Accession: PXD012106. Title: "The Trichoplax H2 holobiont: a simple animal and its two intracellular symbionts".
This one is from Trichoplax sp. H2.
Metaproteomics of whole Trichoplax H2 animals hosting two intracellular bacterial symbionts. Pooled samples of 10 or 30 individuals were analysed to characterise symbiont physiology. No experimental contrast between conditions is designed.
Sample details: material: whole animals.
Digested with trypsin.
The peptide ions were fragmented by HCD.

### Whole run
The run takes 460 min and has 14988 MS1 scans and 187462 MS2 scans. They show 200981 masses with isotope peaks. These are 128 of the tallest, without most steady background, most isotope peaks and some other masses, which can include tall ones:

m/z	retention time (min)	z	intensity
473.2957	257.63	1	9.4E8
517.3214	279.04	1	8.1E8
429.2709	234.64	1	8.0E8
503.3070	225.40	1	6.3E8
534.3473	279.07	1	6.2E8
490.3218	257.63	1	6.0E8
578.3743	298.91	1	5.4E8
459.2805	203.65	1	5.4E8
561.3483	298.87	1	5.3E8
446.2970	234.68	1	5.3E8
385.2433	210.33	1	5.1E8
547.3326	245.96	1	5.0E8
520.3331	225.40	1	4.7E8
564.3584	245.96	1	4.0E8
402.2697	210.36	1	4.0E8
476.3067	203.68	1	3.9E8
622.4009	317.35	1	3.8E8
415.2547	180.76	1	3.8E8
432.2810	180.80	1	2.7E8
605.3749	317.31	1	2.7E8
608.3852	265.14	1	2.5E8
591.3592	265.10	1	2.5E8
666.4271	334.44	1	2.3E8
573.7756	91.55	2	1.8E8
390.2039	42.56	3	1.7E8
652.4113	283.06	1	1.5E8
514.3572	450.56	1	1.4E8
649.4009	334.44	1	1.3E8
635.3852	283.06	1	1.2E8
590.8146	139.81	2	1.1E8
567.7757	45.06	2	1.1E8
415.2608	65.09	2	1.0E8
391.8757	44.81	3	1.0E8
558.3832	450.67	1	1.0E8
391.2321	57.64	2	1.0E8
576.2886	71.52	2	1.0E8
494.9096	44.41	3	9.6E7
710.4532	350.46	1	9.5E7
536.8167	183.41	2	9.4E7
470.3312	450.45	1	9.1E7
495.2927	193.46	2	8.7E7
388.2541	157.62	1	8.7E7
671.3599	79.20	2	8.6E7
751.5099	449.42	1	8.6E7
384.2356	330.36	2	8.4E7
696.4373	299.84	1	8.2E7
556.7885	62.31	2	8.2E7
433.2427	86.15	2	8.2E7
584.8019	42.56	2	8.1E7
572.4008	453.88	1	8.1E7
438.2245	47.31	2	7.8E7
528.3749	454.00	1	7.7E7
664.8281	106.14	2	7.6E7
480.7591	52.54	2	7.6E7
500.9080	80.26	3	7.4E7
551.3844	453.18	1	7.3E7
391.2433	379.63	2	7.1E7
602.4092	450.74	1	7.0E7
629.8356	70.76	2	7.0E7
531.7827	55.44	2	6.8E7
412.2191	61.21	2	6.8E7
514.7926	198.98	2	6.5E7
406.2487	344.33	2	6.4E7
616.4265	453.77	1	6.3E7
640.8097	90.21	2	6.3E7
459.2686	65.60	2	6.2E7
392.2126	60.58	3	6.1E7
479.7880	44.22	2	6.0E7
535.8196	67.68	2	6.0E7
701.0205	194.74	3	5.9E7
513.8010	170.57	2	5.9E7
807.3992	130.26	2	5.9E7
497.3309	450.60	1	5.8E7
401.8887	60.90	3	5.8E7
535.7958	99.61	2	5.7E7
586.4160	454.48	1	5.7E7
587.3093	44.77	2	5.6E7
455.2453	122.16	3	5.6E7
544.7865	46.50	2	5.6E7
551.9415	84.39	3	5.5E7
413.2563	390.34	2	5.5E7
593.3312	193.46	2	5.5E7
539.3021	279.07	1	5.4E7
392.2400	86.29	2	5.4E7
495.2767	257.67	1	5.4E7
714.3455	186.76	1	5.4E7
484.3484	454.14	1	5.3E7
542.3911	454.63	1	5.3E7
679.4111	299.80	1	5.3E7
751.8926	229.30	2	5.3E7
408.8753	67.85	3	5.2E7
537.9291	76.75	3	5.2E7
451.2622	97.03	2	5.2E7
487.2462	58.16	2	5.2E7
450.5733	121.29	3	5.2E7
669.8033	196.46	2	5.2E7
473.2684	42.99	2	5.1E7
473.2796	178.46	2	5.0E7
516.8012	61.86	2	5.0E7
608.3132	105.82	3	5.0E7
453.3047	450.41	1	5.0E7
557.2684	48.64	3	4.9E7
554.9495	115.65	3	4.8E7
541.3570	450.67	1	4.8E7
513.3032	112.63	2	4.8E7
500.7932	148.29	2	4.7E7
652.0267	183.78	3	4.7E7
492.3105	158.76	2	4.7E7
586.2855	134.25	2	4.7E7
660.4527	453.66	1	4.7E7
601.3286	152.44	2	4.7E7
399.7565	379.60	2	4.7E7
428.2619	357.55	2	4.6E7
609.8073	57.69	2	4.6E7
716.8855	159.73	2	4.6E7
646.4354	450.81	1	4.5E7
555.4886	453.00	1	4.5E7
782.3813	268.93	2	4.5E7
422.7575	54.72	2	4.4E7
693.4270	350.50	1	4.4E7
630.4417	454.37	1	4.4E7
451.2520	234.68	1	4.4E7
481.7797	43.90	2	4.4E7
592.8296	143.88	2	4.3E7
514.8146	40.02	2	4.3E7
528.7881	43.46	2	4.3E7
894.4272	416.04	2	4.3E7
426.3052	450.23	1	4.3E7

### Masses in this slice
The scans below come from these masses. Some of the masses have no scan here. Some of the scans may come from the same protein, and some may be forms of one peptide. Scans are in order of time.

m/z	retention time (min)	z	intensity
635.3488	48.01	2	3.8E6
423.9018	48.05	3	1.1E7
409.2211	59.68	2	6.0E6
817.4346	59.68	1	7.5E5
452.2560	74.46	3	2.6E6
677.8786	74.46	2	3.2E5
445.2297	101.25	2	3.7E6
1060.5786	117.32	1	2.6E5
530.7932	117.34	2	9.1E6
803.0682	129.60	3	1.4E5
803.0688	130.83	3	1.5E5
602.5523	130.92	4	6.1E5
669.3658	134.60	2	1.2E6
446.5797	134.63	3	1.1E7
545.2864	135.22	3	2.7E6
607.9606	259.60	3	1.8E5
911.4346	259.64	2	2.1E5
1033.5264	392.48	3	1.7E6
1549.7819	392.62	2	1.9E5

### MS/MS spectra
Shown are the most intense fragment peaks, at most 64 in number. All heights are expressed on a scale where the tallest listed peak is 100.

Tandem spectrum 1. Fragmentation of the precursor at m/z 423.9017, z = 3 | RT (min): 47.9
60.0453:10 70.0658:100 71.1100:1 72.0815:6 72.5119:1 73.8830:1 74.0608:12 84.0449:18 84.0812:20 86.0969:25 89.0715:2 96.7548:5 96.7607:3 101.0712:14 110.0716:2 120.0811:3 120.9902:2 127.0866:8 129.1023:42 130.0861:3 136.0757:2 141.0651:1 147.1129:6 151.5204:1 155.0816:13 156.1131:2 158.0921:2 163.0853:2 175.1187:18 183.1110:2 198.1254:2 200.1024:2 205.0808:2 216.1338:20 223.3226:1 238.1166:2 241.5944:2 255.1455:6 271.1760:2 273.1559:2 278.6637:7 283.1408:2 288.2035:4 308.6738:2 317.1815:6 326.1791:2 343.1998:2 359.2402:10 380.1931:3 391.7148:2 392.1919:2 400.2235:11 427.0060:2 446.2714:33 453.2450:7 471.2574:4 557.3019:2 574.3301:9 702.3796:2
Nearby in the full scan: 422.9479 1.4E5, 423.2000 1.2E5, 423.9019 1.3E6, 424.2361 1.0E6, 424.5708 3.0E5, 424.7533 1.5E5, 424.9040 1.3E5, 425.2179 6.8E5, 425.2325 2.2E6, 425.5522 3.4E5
Marked peaks: 175.1187 -> y1 +R; 288.2035 -> y2 +L; 359.2402 -> y3 +A; 446.2714 -> y4 +S; 574.3301 -> y5 +Q; 400.2235 -> y8 2+ +PGA; 216.1338 -> b2 +SK; 317.1815 -> b3 +T; 471.2574 -> b5 +PG; 158.0921 -> y1-NH3; 271.1760 -> y2-NH3; 557.3019 -> y5-NH3; 278.6637 -> y5-H2O 2+; 391.7148 -> y8-NH3 2+; 198.1254 -> b2-H2O; 453.2450 -> b5-H2O; 60.0453 -> a1; 127.0866 -> internal-PG-CO; 155.0816 -> internal-PG; 200.1024 -> internal-AQ; 283.1408 -> internal-GPGA; 380.1931 -> internal-PGPGA; 70.0658 -> imm P; 74.0608 -> imm T; 84.0449 -> imm Q-NH3; 84.0812 -> imm K-NH3; 86.0969 -> imm L/I; 101.0712 -> imm Q
Call: SKTPGPGAQSALR
Posterior probability: 0.99

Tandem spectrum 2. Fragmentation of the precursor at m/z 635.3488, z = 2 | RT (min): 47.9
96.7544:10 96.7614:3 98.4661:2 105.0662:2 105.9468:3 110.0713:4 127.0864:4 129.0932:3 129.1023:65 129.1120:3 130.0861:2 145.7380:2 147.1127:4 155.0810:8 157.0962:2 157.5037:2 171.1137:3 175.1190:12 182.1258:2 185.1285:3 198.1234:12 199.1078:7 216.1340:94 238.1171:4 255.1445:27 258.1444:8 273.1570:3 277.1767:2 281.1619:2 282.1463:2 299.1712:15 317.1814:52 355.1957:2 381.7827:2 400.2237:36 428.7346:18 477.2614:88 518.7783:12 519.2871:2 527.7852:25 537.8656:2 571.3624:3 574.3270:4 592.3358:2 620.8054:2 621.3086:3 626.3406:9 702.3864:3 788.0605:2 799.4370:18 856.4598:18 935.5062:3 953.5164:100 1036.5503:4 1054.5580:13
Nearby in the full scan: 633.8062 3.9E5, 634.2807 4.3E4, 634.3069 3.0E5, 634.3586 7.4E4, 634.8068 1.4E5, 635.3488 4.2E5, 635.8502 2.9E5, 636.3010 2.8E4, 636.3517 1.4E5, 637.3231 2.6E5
Same neutral mass as scan 1, at another charge and at about the same time. The peaks in common include scan 1's b2, b3, y1, y5 and y8 2+.
Marked peaks: 175.1190 -> y1 +R; 574.3270 -> y5; 702.3864 -> y7 +GA; 799.4370 -> y8 +P; 400.2237 -> y8 2+; 856.4598 -> y9 +G; 428.7346 -> y9 2+; 953.5164 -> y10 +P; 477.2614 -> y10 2+; 1054.5580 -> y11 +T; 527.7852 -> y11 2+; 216.1340 -> b2 +SK; 317.1814 -> b3 +T; 935.5062 -> y10-H2O; 1036.5503 -> y11-H2O; 518.7783 -> y11-H2O 2+; 198.1234 -> b2-H2O; 199.1078 -> b2-NH3; 299.1712 -> b3-H2O; 626.3406 -> precursor-H2O 2+; 127.0864 -> internal-PG-CO; 155.0810 -> internal-PG; 185.1285 -> internal-AL; 129.1120 -> imm R
Call: SKTPGPGAQSALR
Posterior probability: 0.99

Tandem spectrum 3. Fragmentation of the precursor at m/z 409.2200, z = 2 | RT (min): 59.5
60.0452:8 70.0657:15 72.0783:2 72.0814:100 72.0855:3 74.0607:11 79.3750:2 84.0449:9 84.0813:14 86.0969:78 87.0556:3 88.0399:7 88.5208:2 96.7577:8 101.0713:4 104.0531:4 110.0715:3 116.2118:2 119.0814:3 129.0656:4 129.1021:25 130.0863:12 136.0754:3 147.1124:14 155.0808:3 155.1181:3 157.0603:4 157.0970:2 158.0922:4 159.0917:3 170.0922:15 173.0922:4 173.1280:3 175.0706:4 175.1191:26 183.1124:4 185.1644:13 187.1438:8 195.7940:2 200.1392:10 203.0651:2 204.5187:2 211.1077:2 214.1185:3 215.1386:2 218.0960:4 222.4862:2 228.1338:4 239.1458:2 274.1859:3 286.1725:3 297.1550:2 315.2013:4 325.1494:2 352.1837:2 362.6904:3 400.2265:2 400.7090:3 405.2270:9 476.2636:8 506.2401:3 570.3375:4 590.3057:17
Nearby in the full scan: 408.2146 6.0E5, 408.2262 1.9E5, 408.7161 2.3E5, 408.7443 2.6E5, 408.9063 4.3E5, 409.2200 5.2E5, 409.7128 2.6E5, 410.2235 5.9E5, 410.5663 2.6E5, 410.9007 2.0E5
Marked peaks: 175.1191 -> y1 +R; 274.1859 -> y2 +V; 405.2270 -> y3 +M; 476.2636 -> y4 +A; 590.3057 -> y5 +N; 129.0656 -> b2 +AG; 228.1338 -> b3 +V; 158.0922 -> y1-NH3; 325.1494 -> b4-NH3; 101.0713 -> a2; 200.1392 -> a3; 400.7090 -> precursor-NH3 2+; 72.0814 -> imm V; 87.0556 -> imm N; 104.0531 -> imm M
Call: AGVNAMVR
Posterior probability: 0.99

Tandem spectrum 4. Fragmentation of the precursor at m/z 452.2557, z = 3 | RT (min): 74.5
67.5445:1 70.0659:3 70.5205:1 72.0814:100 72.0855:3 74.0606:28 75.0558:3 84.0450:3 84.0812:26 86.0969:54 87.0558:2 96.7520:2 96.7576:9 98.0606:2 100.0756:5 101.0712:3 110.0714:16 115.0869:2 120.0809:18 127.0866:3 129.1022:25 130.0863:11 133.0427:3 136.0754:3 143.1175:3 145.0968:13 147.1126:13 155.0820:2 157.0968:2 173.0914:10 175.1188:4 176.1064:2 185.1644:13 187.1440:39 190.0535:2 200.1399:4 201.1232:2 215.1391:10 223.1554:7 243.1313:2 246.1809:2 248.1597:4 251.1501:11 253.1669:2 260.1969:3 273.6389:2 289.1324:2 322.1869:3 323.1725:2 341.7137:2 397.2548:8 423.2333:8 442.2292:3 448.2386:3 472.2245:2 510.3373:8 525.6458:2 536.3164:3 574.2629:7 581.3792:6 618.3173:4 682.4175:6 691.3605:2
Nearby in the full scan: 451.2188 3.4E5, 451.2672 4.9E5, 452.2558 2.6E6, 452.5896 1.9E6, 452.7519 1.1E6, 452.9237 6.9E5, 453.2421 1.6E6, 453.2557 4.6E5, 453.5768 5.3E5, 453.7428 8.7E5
Marked peaks: 147.1126 -> y1 +K; 74.0606 -> y1 2+; 260.1969 -> y2 +I; 397.2548 -> y3 +H; 510.3373 -> y4 +L; 581.3792 -> y5 +A; 682.4175 -> y6 +T; 341.7137 -> y6 2+; 289.1324 -> b2 +C[+57.0215]K; 574.2629 -> b5 +EVG; 129.1022 -> y1-H2O; 130.0863 -> y1-NH3; 133.0427 -> a1; 145.0968 -> internal-TA-CO; 155.0820 -> internal-TA-H2O; 157.0968 -> internal-VG; 173.0914 -> internal-TA; 201.1232 -> internal-VT; 223.1554 -> internal-LH-CO; 251.1501 -> internal-LH; 322.1869 -> internal-ALH; 423.2333 -> internal-TALH; 72.0814 -> imm V; 84.0450 -> imm E-H2O; 84.0812 -> imm K-NH3; 86.0969 -> imm L/I; 110.0714 -> imm H
Call: C[+57.0215]KEVGVTALHIK
Posterior probability: 0.99

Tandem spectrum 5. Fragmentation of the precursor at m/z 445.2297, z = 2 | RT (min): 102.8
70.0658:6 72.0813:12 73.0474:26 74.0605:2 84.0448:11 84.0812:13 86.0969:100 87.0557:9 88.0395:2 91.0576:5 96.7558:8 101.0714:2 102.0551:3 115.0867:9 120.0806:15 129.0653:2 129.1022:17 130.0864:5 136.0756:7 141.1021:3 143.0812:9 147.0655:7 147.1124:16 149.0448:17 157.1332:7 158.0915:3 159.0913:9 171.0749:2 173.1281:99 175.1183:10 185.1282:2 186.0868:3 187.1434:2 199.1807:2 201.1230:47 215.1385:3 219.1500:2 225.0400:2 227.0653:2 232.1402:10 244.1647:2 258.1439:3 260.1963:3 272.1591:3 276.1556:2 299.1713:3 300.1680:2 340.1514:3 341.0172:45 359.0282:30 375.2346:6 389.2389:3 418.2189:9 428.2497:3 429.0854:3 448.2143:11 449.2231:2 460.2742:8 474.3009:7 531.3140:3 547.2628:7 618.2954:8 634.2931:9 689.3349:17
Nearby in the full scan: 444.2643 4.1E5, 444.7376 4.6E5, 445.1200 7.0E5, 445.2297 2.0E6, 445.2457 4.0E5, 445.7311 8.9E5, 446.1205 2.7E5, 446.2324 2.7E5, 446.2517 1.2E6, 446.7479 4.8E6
Marked peaks: 175.1183 -> y1 +R; 232.1402 -> y2 +G; 418.2189 -> y3 +W; 547.2628 -> y4 +E; 618.2954 -> y5 +A; 689.3349 -> y6 +A; 201.1230 -> b2 +SL; 272.1591 -> b3 +A; 158.0915 -> y1-NH3; 173.1281 -> a2; 244.1647 -> a3; 115.0867 -> internal-AA-CO; 143.0812 -> internal-AA; 157.1332 -> internal-LA-CO; 185.1282 -> internal-LA; 84.0448 -> imm E-H2O; 86.0969 -> imm L/I; 102.0551 -> imm E; 159.0913 -> imm W
Call: SLAAEWGR
Posterior probability: 0.99

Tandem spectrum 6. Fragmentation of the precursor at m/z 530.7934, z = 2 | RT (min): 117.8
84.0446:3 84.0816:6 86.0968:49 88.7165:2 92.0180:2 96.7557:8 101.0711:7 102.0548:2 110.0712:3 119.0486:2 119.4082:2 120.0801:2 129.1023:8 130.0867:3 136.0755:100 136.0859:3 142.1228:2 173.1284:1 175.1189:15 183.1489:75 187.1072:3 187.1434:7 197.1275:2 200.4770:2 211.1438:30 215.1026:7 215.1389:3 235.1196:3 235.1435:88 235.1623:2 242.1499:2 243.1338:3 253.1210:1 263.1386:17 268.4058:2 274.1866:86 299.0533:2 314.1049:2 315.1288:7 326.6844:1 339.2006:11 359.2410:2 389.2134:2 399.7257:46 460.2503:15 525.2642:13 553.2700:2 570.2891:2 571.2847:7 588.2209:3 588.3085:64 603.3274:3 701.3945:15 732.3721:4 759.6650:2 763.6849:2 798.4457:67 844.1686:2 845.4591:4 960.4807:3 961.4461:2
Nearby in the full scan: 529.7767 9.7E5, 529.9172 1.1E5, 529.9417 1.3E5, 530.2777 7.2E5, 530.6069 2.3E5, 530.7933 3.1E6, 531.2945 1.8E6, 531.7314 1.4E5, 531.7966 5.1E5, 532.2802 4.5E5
Marked peaks: 175.1189 -> y1 +R; 274.1866 -> y2 +V; 389.2134 -> y3 +D; 460.2503 -> y4 +A; 588.3085 -> y5 +Q; 701.3945 -> y6 +I; 798.4457 -> y7 +P; 399.7257 -> y7 2+; 263.1386 -> b2 +VY; 571.2847 -> y5-NH3; 235.1435 -> a2; 183.1489 -> internal-PI-CO; 187.1072 -> internal-DV-CO; 211.1438 -> internal-PI; 215.1026 -> internal-DV; 242.1499 -> internal-IQ; 315.1288 -> internal-QAD; 339.2006 -> internal-PIQ; 525.2642 -> internal-PIQAD; 84.0446 -> imm Q-NH3; 86.0968 -> imm L/I; 101.0711 -> imm Q; 136.0755 -> imm Y
Call: VYPIQADVR
Posterior probability: 0.99

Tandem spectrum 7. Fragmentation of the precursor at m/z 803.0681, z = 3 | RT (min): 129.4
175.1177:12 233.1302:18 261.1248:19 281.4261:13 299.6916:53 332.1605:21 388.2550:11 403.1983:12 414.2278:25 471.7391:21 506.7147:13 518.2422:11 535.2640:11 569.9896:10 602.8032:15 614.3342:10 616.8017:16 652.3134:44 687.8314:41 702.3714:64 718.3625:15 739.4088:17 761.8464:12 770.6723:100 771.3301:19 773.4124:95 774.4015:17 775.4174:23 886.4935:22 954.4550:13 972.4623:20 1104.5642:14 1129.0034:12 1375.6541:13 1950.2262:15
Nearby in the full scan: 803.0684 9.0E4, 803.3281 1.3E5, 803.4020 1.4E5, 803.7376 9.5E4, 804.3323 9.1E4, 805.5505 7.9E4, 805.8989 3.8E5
Marked peaks: 388.2550 -> y4; 702.3714 -> y7 +AQD; 773.4124 -> y8 +A; 886.4935 -> y9 +L; 1104.5642 -> y11 +AM[+15.9949]; 718.3625 -> y14 2+ +PYA; 414.2278 -> b4; 972.4623 -> b9; 535.2640 -> b10 2+ +P; 616.8017 -> b11 2+ +Y; 652.3134 -> b12 2+ +A; 687.8314 -> b13 2+ +A; 954.4550 -> b9-H2O; 233.1302 -> internal-M[+15.9949]L-CO; 261.1248 -> internal-M[+15.9949]L; 332.1605 -> internal-PYA; 403.1983 -> internal-PYAA
Call: VKADRDEASPYAAM[+15.9949]LAAQDVAAK
Posterior probability: 0.90

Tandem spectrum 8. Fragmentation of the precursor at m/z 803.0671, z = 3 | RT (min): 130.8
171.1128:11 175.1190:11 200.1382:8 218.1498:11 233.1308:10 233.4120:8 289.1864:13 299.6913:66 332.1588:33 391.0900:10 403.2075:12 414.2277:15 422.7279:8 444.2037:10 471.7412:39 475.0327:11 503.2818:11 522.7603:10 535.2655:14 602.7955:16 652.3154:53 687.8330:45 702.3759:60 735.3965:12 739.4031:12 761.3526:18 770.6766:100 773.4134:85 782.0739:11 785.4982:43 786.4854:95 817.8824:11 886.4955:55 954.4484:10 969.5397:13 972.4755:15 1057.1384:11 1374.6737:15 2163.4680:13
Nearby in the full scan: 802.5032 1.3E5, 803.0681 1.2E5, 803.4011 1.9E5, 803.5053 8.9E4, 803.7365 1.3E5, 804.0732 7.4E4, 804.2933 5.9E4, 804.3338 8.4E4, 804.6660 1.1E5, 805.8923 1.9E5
The same precursor as scan 7. The peaks in common include scan 7's b9, b10 2+, b12 2+, b13 2+, y7, y8 and y9.
Marked peaks: 218.1498 -> y2 +AK; 289.1864 -> y3 +A; 503.2818 -> y5 +DV; 702.3759 -> y7 +AQ; 773.4134 -> y8 +A; 886.4955 -> y9 +L; 972.4755 -> b9; 535.2655 -> b10 2+ +P; 652.3154 -> b12 2+ +YA; 1374.6737 -> b13 +A; 687.8330 -> b13 2+; 761.3526 -> b14 2+ +M[+15.9949]; 200.1382 -> y2-H2O; 969.5397 -> y10-CH4SO; 171.1128 -> internal-VA; 332.1588 -> internal-PYA
Call: VKADRDEASPYAAM[+15.9949]LAAQDVAAK
Posterior probability: 0.99

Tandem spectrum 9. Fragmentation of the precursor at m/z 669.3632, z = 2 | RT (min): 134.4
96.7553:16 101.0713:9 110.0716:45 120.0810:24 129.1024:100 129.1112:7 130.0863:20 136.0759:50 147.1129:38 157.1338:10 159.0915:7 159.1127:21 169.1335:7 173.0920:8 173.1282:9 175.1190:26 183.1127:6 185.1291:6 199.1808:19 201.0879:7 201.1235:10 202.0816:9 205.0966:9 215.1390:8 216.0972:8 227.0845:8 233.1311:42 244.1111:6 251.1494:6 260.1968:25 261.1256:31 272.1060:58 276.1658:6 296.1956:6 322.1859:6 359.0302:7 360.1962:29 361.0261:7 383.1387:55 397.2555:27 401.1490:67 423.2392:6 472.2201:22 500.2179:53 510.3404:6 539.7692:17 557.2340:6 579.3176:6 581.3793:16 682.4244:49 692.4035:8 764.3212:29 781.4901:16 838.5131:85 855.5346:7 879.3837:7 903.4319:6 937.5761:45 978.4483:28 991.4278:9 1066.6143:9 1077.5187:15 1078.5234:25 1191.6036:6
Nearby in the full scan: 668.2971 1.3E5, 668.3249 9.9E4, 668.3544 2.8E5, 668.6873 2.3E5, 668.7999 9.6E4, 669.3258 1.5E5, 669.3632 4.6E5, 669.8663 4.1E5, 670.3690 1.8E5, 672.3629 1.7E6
Against scan 4, this peptide measures about 17.03 Da lighter. Shared peaks include that scan's y1, y2, y3, y4, y5 and y6. Moved by the same mass: scan 4's b2 to 272.1060, b5 to 557.2340.
Marked peaks: 147.1129 -> y1 +K; 260.1968 -> y2 +I; 397.2555 -> y3 +H; 510.3404 -> y4 +L; 581.3793 -> y5 +A; 682.4244 -> y6 +T; 781.4901 -> y7 +V; 838.5131 -> y8 +G; 937.5761 -> y9 +V; 1066.6143 -> y10 +E; 272.1060 -> b2 +C[+39.9949]K; 401.1490 -> b3 +E; 500.2179 -> b4 +V; 557.2340 -> b5 +G; 1078.5234 -> b10; 539.7692 -> b10 2+; 1191.6036 -> b11 +I; 129.1024 -> y1-H2O; 130.0863 -> y1-NH3; 383.1387 -> b3-H2O; 244.1111 -> a2; 472.2201 -> a4; 157.1338 -> internal-AL-CO; 173.0920 -> internal-TA; 173.1282 -> internal-VT-CO; 183.1127 -> internal-VT-H2O; 185.1291 -> internal-AL; 201.1235 -> internal-VT; 251.1494 -> internal-LH; 322.1859 -> internal-ALH; 110.0716 -> imm H
Call: C[+39.9949]KEVGVTALHIK
Posterior probability: 0.75

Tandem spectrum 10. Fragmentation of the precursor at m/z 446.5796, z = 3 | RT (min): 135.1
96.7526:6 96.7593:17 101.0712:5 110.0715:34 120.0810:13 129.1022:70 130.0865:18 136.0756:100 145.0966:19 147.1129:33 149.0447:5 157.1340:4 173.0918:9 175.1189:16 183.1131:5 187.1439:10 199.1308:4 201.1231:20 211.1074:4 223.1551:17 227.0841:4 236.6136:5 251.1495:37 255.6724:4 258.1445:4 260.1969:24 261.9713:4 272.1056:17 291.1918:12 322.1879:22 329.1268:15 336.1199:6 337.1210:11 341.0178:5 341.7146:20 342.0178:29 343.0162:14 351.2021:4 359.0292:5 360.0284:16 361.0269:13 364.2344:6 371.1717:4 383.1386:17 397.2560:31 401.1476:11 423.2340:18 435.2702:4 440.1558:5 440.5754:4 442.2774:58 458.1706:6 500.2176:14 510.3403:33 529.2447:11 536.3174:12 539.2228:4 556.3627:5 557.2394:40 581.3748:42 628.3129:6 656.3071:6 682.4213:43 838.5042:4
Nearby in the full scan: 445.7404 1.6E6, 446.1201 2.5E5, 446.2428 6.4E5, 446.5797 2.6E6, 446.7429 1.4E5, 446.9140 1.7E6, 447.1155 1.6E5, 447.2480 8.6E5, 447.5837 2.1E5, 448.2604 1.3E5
Against scan 4, this peptide measures about 17.03 Da lighter. Recurring here: that scan's y1, y2, y3, y4, y5, y6 and y6 2+. Moved by the same mass: scan 4's b2 to 272.1056, b5 to 557.2394.
Marked peaks: 147.1129 -> y1 +K; 260.1969 -> y2 +I; 397.2560 -> y3 +H; 199.1308 -> y3 2+; 510.3403 -> y4 +L; 255.6724 -> y4 2+; 581.3748 -> y5 +A; 291.1918 -> y5 2+; 682.4213 -> y6 +T; 341.7146 -> y6 2+; 838.5042 -> y8 +GV; 272.1056 -> b2 +C[+39.9949]K; 401.1476 -> b3 +E; 500.2176 -> b4 +V; 557.2394 -> b5 +G; 656.3071 -> b6 +V; 129.1022 -> y1-H2O; 130.0865 -> y1-NH3; 383.1386 -> b3-H2O; 539.2228 -> b5-H2O; 529.2447 -> a5; 628.3129 -> a6; 440.5754 -> precursor-H2O 3+; 258.1445 -> internal-GVT; 322.1879 -> internal-ALH; 364.2344 -> internal-LHI; 423.2340 -> internal-TALH; 435.2702 -> internal-ALHI; 110.0715 -> imm H
Call: C[+39.9949]KEVGVTALHIK
Posterior probability: 0.75

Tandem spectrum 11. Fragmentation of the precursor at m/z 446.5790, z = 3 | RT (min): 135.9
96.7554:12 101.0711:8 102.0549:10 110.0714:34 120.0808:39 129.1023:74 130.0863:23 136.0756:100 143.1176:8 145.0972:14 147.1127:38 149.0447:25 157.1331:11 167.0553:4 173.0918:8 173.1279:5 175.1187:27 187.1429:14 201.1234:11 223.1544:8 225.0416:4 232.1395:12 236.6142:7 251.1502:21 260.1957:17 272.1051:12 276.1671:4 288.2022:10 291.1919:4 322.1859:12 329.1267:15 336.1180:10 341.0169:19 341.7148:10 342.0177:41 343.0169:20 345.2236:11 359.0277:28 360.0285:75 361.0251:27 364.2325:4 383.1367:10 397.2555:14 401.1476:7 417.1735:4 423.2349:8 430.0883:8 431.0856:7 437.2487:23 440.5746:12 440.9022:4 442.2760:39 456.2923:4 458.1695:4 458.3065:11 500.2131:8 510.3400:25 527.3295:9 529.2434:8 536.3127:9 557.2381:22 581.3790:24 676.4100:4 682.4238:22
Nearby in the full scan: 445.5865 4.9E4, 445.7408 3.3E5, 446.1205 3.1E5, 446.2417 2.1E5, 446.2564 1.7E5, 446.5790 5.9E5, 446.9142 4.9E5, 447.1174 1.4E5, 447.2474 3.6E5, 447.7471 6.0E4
Compared with scan 4, this peptide measures about 17.03 Da lighter. Shared peaks include scan 4's y1, y2, y3, y4, y5, y6 and y6 2+. Moved by the same mass: that scan's b2 to 272.1051, b5 to 557.2381.
Marked peaks: 147.1127 -> y1 +K; 260.1957 -> y2 +I; 397.2555 -> y3 +H; 510.3400 -> y4 +L; 581.3790 -> y5 +A; 291.1919 -> y5 2+; 682.4238 -> y6 +T; 341.7148 -> y6 2+; 272.1051 -> b2 +C[+39.9949]K; 401.1476 -> b3 +E; 500.2131 -> b4 +V; 557.2381 -> b5 +G; 129.1023 -> y1-H2O; 130.0863 -> y1-NH3; 383.1367 -> b3-H2O; 529.2434 -> a5; 440.5746 -> precursor-H2O 3+; 440.9022 -> precursor-NH3 3+; 322.1859 -> internal-ALH; 364.2325 -> internal-LHI; 423.2349 -> internal-TALH; 102.0549 -> imm E; 110.0714 -> imm H
Call: C[+39.9949]KEVGVTALHIK
Posterior probability: 0.75

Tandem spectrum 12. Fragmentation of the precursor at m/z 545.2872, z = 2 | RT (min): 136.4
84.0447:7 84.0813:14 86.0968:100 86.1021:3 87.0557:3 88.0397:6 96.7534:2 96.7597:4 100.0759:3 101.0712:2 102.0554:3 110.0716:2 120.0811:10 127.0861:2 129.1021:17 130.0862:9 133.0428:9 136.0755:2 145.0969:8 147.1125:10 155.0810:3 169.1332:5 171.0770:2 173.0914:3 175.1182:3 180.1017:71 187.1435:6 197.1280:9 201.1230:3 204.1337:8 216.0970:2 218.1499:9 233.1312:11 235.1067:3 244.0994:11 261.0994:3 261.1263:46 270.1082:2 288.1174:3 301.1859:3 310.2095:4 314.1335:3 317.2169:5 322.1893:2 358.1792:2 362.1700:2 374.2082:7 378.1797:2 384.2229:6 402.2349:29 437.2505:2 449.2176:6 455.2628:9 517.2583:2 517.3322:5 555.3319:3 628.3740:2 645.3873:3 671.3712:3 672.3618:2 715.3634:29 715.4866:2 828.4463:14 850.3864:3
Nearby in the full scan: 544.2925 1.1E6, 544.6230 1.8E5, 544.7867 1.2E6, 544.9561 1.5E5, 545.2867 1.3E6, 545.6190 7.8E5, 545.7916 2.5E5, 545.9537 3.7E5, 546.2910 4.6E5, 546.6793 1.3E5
Marked peaks: none made
Call: unidentified

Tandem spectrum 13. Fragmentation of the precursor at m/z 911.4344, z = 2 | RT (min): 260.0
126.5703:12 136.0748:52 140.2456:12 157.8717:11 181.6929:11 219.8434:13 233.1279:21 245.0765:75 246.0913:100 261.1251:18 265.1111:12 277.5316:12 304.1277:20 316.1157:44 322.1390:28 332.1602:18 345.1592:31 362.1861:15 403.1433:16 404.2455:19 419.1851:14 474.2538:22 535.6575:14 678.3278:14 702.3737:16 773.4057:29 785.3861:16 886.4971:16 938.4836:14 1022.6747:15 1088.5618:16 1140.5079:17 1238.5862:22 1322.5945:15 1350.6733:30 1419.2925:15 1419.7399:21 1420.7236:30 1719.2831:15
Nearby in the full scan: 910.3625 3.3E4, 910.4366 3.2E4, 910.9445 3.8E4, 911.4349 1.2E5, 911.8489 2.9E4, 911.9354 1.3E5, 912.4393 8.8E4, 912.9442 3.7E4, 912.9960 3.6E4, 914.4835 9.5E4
Relative to scan 8, the neutral mass is about 585.33 Da lighter. Recurring here: scan 8's y7, y8 and y9.
Marked peaks: 702.3737 -> y7; 773.4057 -> y8 +A; 886.4971 -> y9 +L; 1088.5618 -> y11 +AM; 1419.7399 -> y14 +PYA; 245.0765 -> b2 +DE; 316.1157 -> b3 +A; 403.1433 -> b4 +S; 332.1602 -> internal-PYA; 136.0748 -> imm Y
Call: DEASPYAAMLAAQDVAAK
Posterior probability: 0.90

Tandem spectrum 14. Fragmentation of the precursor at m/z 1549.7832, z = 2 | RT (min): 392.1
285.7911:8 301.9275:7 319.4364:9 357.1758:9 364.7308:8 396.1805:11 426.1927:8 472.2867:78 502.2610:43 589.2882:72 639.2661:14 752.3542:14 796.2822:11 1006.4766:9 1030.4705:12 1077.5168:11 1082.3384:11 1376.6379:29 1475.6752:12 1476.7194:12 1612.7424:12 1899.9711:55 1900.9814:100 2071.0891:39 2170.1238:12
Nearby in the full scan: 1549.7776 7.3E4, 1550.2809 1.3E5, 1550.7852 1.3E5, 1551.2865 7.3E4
Marked peaks: 502.2610 -> y4; 589.2882 -> y5 +S; 1006.4766 -> y9; 1077.5168 -> y10 +A; 1376.6379 -> y13 +NNA; 1899.9711 -> y18; 396.1805 -> b4-H2O; 1900.9814 -> y18 M+1
Call: AVDQC[+57.0215]LNEVGLPTLIVNNAAGNFVSPTER
Posterior probability: 0.60

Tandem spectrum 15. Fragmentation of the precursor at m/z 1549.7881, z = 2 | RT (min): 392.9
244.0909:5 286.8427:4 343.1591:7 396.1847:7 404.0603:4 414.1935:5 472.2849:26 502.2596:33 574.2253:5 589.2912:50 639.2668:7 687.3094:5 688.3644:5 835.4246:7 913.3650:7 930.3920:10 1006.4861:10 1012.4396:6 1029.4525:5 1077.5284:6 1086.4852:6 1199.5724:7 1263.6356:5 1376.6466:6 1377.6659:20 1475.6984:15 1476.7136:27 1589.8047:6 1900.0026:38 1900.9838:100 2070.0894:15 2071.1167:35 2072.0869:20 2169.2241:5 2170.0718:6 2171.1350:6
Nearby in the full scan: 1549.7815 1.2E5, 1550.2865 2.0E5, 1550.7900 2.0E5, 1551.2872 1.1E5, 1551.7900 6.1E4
Marked peaks: 502.2596 -> y4; 589.2912 -> y5 +S; 688.3644 -> y6 +V; 835.4246 -> y7 +F; 1006.4861 -> y9 +GN; 1077.5284 -> y10 +A; 1376.6466 -> y13 +NNA; 1475.6984 -> y14 +V; 1900.0026 -> y18; 2070.0894 -> y20 +GL; 414.1935 -> b4; 574.2253 -> b5 +C[+57.0215]; 687.3094 -> b6 +L; 930.3920 -> b8 +NE; 1029.4525 -> b9 +V; 1086.4852 -> b10 +G; 1199.5724 -> b11 +L; 396.1847 -> b4-H2O; 913.3650 -> b8-NH3; 1012.4396 -> b9-NH3; 244.0909 -> internal-DQ; 343.1591 -> internal-VDQ; 1476.7136 -> y14 M+1
Call: AVDQC[+57.0215]LNEVGLPTLIVNNAAGNFVSPTER
Posterior probability: 0.99

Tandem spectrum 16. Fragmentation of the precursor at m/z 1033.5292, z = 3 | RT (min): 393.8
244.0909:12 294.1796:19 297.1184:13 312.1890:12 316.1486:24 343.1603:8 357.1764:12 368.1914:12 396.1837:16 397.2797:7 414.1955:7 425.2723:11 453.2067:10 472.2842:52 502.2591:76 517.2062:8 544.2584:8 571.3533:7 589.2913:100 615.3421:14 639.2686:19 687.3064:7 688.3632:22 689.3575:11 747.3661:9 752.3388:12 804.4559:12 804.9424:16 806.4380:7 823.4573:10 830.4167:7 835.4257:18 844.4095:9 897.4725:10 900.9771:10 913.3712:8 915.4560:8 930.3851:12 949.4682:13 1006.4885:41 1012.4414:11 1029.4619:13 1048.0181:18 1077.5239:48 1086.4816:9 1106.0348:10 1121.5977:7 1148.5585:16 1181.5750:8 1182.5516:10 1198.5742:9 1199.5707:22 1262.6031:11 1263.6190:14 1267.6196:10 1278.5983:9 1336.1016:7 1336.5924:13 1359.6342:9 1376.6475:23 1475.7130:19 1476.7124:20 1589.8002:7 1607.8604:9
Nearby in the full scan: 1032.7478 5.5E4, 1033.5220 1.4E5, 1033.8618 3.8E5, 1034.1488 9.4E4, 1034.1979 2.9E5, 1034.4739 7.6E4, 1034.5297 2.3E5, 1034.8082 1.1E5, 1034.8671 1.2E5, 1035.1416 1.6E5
Same neutral mass as scan 15, at another charge. The peaks in common include that scan's y4, y5, y6, y7, y9, y10, y13 and y14.
Marked peaks: 502.2591 -> y4; 589.2913 -> y5 +S; 688.3632 -> y6 +V; 835.4257 -> y7 +F; 949.4682 -> y8 +N; 1006.4885 -> y9 +G; 1077.5239 -> y10 +A; 1148.5585 -> y11 +A; 1262.6031 -> y12 +N; 1376.6475 -> y13 +N; 1475.7130 -> y14 +V; 414.1955 -> b4; 687.3064 -> b6 +C[+57.0215]L; 930.3851 -> b8 +NE; 1029.4619 -> b9 +V; 1086.4816 -> b10 +G; 1199.5707 -> b11 +L; 396.1837 -> b4-H2O; 913.3712 -> b8-NH3; 1012.4414 -> b9-NH3; 1278.5983 -> b12-H2O; 244.0909 -> internal-DQ; 294.1796 -> internal-LPT-H2O; 312.1890 -> internal-LPT; 343.1603 -> internal-VDQ; 357.1764 -> internal-LNE; 425.2723 -> internal-LPTL; 517.2062 -> internal-DQC[+57.0215]L; 1476.7124 -> y14 M+1
Call: AVDQC[+57.0215]LNEVGLPTLIVNNAAGNFVSPTER
Posterior probability: 0.99

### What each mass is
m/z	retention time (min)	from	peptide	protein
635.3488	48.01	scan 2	SKTPGPGAQSALR	40S ribosomal protein S14 (B3S4M7)
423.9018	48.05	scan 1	SKTPGPGAQSALR	40S ribosomal protein S14 (B3S4M7)
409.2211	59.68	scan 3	AGVNAMVR	2,4-dienoyl-CoA reductase (B3S7E9)
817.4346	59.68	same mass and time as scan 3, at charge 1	AGVNAMVR	2,4-dienoyl-CoA reductase (B3S7E9)
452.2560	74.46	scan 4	C[+57.0215]KEVGVTALHIK	40S ribosomal protein S14 (B3S4M7)
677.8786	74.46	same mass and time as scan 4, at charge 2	C[+57.0215]KEVGVTALHIK	40S ribosomal protein S14 (B3S4M7)
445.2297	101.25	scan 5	SLAAEWGR	2,4-dienoyl-CoA reductase (B3S7E9)
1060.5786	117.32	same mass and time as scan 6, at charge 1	VYPIQADVR	2,4-dienoyl-CoA reductase (B3S7E9)
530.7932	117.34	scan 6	VYPIQADVR	2,4-dienoyl-CoA reductase (B3S7E9)
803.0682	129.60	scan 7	VKADRDEASPYAAM[+15.9949]LAAQDVAAK	40S ribosomal protein S14 (B3S4M7)
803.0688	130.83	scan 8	VKADRDEASPYAAM[+15.9949]LAAQDVAAK	40S ribosomal protein S14 (B3S4M7)
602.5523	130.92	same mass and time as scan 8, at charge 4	VKADRDEASPYAAM[+15.9949]LAAQDVAAK	40S ribosomal protein S14 (B3S4M7)
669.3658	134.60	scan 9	C[+39.9949]KEVGVTALHIK (uncertain)	40S ribosomal protein S14 (B3S4M7), if the peptide is right
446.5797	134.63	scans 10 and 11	C[+39.9949]KEVGVTALHIK (uncertain)	40S ribosomal protein S14 (B3S4M7), if the peptide is right
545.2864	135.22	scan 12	no label	-
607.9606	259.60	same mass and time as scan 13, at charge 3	DEASPYAAMLAAQDVAAK	40S ribosomal protein S14 (B3S4M7)
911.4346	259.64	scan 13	DEASPYAAMLAAQDVAAK	40S ribosomal protein S14 (B3S4M7)
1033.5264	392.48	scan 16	AVDQC[+57.0215]LNEVGLPTLIVNNAAGNFVSPTER	2,4-dienoyl-CoA reductase (B3S7E9)
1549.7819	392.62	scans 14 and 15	AVDQC[+57.0215]LNEVGLPTLIVNNAAGNFVSPTER	2,4-dienoyl-CoA reductase (B3S7E9)

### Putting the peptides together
- Scans 1, 2, 4, 7, 8 and 13: 4 peptides of 40S ribosomal protein S14 (TRIADDRAFT_36348, B3S4M7, Trichoplax adhaerens). These scans cover residues 62-96 and 105-117 of its 151 residues. Scans 9, 10 and 11 may belong here too.
- Scans 3, 5, 6, 15 and 16: 4 peptides of 2,4-dienoyl-CoA reductase (TRIADDRAFT_63390, B3S7E9, Trichoplax adhaerens). These scans cover residues 56-64, 72-100 and 160-175 of its 280 residues. Scan 14 may belong here too.